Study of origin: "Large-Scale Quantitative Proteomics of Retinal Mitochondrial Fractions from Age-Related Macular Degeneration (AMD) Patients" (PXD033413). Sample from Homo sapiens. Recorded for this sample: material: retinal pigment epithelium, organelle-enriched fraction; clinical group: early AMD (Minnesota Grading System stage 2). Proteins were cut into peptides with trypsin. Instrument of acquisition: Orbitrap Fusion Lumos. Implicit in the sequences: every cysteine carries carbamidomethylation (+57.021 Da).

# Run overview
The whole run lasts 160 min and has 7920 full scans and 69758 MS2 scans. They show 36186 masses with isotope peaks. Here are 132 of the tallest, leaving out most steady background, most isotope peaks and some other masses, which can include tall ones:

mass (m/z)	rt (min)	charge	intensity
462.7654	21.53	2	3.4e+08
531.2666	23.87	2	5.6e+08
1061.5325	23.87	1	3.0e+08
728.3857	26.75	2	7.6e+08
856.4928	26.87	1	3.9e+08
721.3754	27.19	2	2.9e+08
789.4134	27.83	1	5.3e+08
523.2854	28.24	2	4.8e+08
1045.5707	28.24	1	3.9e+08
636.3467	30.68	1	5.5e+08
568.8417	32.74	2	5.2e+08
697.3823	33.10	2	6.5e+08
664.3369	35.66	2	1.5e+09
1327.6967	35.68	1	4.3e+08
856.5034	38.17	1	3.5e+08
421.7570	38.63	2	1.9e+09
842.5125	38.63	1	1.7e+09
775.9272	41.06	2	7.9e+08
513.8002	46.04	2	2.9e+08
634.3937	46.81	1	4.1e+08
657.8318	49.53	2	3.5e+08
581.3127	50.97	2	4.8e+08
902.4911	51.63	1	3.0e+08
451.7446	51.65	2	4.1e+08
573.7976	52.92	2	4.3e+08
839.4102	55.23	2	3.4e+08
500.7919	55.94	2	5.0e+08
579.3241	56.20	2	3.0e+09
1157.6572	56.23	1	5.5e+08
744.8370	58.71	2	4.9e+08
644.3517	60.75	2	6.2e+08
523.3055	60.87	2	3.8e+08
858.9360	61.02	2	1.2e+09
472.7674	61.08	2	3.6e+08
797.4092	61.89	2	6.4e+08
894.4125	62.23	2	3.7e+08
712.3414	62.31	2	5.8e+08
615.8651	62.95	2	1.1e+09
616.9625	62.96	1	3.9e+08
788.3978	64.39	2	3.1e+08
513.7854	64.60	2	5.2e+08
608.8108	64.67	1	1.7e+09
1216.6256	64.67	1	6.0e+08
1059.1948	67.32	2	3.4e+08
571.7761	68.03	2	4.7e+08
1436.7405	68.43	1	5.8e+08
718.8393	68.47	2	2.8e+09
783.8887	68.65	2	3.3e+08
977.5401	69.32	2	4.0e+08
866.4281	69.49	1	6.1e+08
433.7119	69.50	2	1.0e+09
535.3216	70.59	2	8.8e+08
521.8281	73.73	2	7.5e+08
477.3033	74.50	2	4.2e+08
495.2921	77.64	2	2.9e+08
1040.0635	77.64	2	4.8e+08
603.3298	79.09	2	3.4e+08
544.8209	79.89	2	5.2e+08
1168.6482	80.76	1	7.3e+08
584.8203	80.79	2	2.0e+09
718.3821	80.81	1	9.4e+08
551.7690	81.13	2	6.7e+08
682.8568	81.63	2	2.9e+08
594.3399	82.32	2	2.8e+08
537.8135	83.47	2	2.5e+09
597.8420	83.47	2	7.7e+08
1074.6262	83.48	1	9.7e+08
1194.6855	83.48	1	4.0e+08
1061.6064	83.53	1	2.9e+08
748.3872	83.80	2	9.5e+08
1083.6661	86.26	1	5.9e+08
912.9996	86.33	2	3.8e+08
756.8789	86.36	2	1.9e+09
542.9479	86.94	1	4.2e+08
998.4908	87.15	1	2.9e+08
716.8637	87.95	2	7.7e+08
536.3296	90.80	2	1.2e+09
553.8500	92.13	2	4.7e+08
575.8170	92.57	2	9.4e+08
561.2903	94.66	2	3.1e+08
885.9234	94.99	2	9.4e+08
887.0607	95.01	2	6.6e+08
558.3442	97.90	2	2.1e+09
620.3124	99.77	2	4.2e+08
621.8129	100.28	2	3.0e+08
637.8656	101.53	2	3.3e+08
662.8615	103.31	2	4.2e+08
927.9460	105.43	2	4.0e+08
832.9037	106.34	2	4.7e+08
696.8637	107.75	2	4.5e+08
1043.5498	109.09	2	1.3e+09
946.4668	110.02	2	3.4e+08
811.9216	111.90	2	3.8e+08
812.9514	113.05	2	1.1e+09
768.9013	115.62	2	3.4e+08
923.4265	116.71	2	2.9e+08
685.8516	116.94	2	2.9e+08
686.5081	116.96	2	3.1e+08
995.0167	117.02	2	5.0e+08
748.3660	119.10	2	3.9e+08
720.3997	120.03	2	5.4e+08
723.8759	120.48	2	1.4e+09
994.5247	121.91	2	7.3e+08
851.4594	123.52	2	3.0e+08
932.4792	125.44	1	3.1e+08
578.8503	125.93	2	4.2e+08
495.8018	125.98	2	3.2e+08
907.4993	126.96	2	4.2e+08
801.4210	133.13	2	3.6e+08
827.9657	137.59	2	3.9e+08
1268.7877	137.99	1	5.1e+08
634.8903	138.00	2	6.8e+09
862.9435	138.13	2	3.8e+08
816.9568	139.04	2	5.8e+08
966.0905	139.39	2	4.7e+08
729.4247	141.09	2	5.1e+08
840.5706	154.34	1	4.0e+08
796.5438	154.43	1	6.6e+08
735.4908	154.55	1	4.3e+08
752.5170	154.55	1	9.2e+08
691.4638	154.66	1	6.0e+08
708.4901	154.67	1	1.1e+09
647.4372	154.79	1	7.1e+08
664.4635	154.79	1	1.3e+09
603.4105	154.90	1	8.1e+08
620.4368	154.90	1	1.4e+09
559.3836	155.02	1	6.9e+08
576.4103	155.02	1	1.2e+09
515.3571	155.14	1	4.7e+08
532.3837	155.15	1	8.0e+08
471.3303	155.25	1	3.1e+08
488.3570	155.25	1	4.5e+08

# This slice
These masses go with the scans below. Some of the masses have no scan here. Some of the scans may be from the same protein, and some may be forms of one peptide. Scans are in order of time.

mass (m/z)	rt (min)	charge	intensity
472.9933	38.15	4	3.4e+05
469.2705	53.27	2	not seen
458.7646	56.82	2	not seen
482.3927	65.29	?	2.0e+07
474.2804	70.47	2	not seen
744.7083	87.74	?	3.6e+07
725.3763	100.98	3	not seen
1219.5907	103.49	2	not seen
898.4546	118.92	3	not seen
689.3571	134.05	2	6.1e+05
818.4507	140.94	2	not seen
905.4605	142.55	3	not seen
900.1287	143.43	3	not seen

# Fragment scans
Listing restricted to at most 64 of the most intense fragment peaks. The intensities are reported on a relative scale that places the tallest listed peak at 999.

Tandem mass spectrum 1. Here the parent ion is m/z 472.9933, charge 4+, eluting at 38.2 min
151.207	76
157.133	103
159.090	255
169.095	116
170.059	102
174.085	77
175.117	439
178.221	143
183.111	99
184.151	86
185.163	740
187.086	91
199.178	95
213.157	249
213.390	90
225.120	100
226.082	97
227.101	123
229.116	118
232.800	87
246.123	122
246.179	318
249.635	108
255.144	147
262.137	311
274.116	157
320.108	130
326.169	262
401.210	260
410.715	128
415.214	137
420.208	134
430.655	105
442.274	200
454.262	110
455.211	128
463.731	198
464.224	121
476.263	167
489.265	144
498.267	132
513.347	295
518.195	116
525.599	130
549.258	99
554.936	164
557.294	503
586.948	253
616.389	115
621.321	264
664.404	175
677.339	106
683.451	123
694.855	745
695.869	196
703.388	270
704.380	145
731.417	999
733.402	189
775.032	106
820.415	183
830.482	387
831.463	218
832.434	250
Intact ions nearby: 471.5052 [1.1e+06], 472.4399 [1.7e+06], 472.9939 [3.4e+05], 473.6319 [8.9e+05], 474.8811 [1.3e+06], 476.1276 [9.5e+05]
Assigned peaks:
175.117: y1+
401.210: y3+
498.267: y4+
249.635: y4++
410.715: y8++
557.294: y10++
621.321: y11++
694.855: y12++
525.599: y13+++
549.258: int. PGAPPE
159.090: imm(W)
Top hit: LNSWFQHRPPGAPPER (confidence 99%)
Source protein: Mannosyl-oligosaccharide glucosidase (MOGS, Q13724)

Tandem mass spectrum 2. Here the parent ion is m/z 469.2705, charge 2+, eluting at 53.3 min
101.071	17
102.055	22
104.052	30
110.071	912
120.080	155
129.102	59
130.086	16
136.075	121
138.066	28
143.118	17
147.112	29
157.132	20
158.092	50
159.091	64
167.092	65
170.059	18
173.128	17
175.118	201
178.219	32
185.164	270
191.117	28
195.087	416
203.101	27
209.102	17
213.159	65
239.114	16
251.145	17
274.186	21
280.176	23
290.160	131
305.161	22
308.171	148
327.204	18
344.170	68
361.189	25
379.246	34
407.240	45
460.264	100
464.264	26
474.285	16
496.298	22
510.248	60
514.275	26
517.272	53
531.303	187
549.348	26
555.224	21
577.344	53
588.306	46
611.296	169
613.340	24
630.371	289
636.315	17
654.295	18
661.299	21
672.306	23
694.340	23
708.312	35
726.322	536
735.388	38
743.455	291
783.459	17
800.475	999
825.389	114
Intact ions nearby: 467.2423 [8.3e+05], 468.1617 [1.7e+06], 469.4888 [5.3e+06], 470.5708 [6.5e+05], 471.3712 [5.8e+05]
Assigned peaks:
175.118: y1+
474.285: y3+
531.303: y4+
630.371: y5+
743.455: y6+
800.475: y7+
195.087: b2+
308.171: b3+
407.240: b4+
464.264: b5+
577.344: b6+
158.092: y1-NH3+
344.170: y2-NH3+
514.275: y4-NH3+
613.340: y5-NH3+
290.160: b3-H2O+
167.092: a2+
280.176: a3+
379.246: a4+
549.348: a6+
460.264: parent-H2O++
185.164: int. LV-CO
213.159: int. LV
327.204: int. GLVG
110.071: imm(H)
159.091: imm(W)
Top hit: HGLVGLWR (confidence 99%)
Source protein: Solute carrier family 25 member 35 (SLC25A35, Q3KQZ1)

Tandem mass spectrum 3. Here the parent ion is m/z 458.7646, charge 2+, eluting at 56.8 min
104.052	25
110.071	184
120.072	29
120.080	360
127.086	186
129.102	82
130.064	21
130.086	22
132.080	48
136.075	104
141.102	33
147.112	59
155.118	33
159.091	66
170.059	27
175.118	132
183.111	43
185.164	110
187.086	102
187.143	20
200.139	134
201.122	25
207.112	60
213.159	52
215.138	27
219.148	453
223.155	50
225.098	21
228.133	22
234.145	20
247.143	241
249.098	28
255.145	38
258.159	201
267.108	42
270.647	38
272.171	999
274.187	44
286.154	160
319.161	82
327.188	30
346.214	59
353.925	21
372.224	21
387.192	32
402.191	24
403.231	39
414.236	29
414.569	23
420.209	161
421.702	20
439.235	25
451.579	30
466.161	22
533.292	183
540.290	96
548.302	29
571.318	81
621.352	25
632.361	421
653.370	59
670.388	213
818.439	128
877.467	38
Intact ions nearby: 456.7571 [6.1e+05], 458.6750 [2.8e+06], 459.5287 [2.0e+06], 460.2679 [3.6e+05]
Assigned peaks:
175.118: y1+
272.171: y2+
571.318: y5+
670.388: y6+
247.143: b2+
346.214: b3+
255.145: y2-NH3+
327.188: y6-NH3++
219.148: a2+
185.164: int. VL-CO
213.159: int. VL
120.080: imm(F)
Top hit: FVVLADPR (confidence 98%)
Source protein: Trafficking protein particle complex subunit 4 (TRAPPC4, Q9Y296)
Looks chimeric with: VWVLTGDK, 2+, precursor 459.26. Ions: y1+ 147.112, b2+ 286.154, y3+ 319.161, y4+ 420.209, y5+ 533.292, y6+ 632.361, y7+ 818.439

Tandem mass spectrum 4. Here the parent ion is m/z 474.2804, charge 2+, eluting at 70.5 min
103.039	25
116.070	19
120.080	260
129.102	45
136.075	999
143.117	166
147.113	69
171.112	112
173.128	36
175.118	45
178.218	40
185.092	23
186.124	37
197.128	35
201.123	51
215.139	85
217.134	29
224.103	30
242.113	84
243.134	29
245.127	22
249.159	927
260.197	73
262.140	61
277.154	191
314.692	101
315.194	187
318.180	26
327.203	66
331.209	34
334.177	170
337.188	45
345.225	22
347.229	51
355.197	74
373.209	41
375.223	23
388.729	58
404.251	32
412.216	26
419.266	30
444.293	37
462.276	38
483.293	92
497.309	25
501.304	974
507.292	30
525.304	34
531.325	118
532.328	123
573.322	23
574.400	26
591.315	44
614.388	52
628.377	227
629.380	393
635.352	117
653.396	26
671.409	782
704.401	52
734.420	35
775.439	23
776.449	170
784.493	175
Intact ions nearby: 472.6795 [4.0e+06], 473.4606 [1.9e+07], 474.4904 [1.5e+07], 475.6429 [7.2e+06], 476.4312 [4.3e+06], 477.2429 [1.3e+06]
Assigned peaks:
147.113: y1+
260.197: y2+
347.229: y3+
404.251: y4+
501.304: y5+
614.388: y6+
671.409: y7+
784.493: y8+
277.154: b2+
334.177: b3+
129.102: y1-H2O+
483.293: y5-H2O+
653.396: y7-H2O+
327.203: y7-H2O++
249.159: a2+
143.117: int. LG-CO
171.112: int. LG
173.128: int. SL-CO
201.123: int. SL
224.103: int. PGS-H2O
242.113: int. PGS
355.197: int. LPGS
136.075: imm(Y)
Top hit: YLGLPGSLK (confidence 99%)
Source protein: Mannosyl-oligosaccharide glucosidase (MOGS, Q13724)

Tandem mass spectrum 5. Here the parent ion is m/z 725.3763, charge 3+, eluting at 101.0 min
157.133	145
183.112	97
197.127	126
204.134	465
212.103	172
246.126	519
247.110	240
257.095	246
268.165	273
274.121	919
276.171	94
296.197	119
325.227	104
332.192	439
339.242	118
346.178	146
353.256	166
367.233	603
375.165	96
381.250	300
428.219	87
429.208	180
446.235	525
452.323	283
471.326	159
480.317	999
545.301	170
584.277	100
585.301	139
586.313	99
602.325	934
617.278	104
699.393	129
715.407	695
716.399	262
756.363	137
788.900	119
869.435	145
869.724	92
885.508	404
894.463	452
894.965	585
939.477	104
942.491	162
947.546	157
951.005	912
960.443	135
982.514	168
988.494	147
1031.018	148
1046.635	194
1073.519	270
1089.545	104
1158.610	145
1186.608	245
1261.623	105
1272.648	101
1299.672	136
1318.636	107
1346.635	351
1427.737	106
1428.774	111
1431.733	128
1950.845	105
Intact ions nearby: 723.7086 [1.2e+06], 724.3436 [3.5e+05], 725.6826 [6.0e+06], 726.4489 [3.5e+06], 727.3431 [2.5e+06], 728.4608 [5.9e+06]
Assigned peaks:
204.134: y2+
332.192: y4+
446.235: y5+
545.301: y6+
602.325: y7+
715.407: y8+
885.508: y10+
894.463: y18++
951.005: y19++
1031.018: y20++
274.121: b2+
699.393: b6+
982.514: b9+
1346.635: b12+
429.208: y5-NH3+
585.301: y7-NH3+
942.491: y19-NH3++
246.126: a2+
1318.636: a12+
894.965: y18++ isotope
Top hit: LCLGVRPGECFGLLGVNGAGK (confidence 99%)
Source protein: ATP-binding cassette sub-family A member 2 (ABCA2, Q9BZC7)

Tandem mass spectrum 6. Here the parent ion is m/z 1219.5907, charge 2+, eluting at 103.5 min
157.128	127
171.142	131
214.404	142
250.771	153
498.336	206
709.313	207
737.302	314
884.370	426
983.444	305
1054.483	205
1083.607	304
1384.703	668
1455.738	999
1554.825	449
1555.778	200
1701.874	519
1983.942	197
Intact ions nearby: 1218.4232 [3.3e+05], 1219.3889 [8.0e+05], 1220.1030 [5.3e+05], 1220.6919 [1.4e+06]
Assigned peaks:
498.336: y4+
1083.607: y9+
1384.703: y12+
1455.738: y13+
1554.825: y14+
1701.874: y15+
737.302: b6+
884.370: b7+
983.444: b8+
1054.483: b9+
709.313: a6+
Top hit: MTFYGHFVAGEDQESIQPLLR (confidence 90%)
Source protein: Proline dehydrogenase 1, mitochondrial (PRODH, O43272)

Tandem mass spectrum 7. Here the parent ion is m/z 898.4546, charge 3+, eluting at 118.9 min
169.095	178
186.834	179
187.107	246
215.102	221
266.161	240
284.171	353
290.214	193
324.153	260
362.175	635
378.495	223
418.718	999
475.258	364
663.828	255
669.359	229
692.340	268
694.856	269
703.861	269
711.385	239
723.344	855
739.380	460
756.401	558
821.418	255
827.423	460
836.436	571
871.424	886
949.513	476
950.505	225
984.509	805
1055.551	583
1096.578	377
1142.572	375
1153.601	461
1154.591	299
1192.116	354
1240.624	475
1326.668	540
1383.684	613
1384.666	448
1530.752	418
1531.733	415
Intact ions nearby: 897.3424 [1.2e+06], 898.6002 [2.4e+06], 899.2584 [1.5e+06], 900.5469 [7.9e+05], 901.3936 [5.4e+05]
Assigned peaks:
284.171: y2+
669.359: y6+
756.401: y7+
871.424: y8+
984.509: y9+
1055.551: y10+
1142.572: y11+
1326.668: y13+
663.828: y13++
1383.684: y14+
692.340: y14++
1530.752: y15+
215.102: b2+
266.161: y2-H2O+
739.380: y7-NH3+
187.107: a2+
324.153: int. PPE
723.344: int. PPEVYH
Top hit: VDPPEVYHLLFGPSSALDSQSGLHK (confidence 90%)
Source protein: ATP-binding cassette sub-family A member 2 (ABCA2, Q9BZC7)

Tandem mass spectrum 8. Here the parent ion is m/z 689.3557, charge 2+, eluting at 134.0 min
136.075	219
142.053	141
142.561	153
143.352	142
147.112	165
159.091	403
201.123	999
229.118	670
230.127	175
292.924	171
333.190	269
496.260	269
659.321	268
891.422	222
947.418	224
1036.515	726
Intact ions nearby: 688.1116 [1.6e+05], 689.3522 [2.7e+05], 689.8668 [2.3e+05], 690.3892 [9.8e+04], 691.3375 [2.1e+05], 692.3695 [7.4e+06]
Assigned peaks:
147.112: y1+
333.190: y2+
496.260: y3+
659.321: y4+
1036.515: y7+
229.118: b2+
201.123: a2+
136.075: imm(Y)
159.091: imm(W)
Top hit: DLIYTLYYWK (confidence 99%)
Source protein: Tissue factor (F3, P13726)

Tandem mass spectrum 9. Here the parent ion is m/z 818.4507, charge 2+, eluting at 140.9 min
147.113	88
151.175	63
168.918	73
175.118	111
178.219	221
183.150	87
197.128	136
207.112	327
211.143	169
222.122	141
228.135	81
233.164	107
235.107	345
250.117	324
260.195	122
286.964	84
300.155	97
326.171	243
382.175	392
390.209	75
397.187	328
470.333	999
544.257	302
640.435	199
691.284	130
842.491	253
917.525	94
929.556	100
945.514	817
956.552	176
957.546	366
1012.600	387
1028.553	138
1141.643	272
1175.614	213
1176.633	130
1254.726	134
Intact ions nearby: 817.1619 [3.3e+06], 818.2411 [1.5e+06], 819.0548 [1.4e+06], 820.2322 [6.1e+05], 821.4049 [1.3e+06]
Assigned peaks:
147.113: y1+
260.195: y2+
470.333: y4+
640.435: y6+
842.491: y8+
1012.600: y10+
1141.643: y11+
1254.726: y12+
235.107: b2+
382.175: b3+
207.112: a2+
183.150: int. IP-CO
211.143: int. IP
300.155: int. IEG
Top hit: SFFIEGISDGIPLLK (confidence 99%)
Source protein: Neurobeachin-like protein 1 (NBEAL1, Q6ZS30)

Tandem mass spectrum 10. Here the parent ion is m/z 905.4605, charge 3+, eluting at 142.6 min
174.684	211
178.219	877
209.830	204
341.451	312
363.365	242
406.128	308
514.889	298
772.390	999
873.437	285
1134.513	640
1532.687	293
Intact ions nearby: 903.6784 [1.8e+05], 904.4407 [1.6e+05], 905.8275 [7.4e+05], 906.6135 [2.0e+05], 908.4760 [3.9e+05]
Assigned peaks:
772.390: y8+
873.437: y9+
1134.513: y11+
406.128: b3+
Top hit: M(+15.99)EELLLAPALLEQLTCTPGSGELGR (confidence 60%)
Source protein: ATP-binding cassette sub-family A member 2 (ABCA2, Q9BZC7), if the peptide is right

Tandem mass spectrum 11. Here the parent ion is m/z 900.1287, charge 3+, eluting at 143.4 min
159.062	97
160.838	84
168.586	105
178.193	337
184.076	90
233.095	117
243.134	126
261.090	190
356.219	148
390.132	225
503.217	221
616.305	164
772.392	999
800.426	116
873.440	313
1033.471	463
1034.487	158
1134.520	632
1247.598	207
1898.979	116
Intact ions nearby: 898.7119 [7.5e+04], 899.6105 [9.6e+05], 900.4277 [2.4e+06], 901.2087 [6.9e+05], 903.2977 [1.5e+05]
Assigned peaks:
772.392: y8+
873.440: y9+
1033.471: y10+
1134.520: y11+
1247.598: y12+
1898.979: y18+
261.090: b2+
390.132: b3+
503.217: b4+
616.305: b5+
800.426: b7+
233.095: a2+
243.134: int. EL
356.219: int. ELL
Top hit: MEELLLAPALLEQLTCTPGSGELGR (confidence 90%)
Source protein: ATP-binding cassette sub-family A member 2 (ABCA2, Q9BZC7)

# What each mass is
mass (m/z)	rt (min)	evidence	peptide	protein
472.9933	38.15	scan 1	LNSWFQHRPPGAPPER	MOGS
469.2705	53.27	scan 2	HGLVGLWR	SLC25A35
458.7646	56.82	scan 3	FVVLADPR	TRAPPC4
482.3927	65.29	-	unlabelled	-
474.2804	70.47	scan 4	YLGLPGSLK	MOGS
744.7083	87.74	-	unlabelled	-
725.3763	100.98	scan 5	LCLGVRPGECFGLLGVNGAGK	ABCA2
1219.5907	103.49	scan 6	MTFYGHFVAGEDQESIQPLLR	PRODH
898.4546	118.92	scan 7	VDPPEVYHLLFGPSSALDSQSGLHK	ABCA2
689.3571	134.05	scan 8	DLIYTLYYWK	F3
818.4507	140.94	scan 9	SFFIEGISDGIPLLK	NBEAL1
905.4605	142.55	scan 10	M(+15.99)EELLLAPALLEQLTCTPGSGELGR (uncertain)	ABCA2, if the peptide is right
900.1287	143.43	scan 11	MEELLLAPALLEQLTCTPGSGELGR	ABCA2

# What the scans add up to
- Scans 1 and 4: 2 peptides of Mannosyl-oligosaccharide glucosidase (MOGS, Q13724). These scans cover residues 281-305 of its 837 residues.
- Scans 5, 7 and 11: 3 peptides of ATP-binding cassette sub-family A member 2 (ABCA2, Q9BZC7). These scans cover residues 184-208, 224-248 and 2073-2093 of its 2435 residues. Scan 10 may belong here too.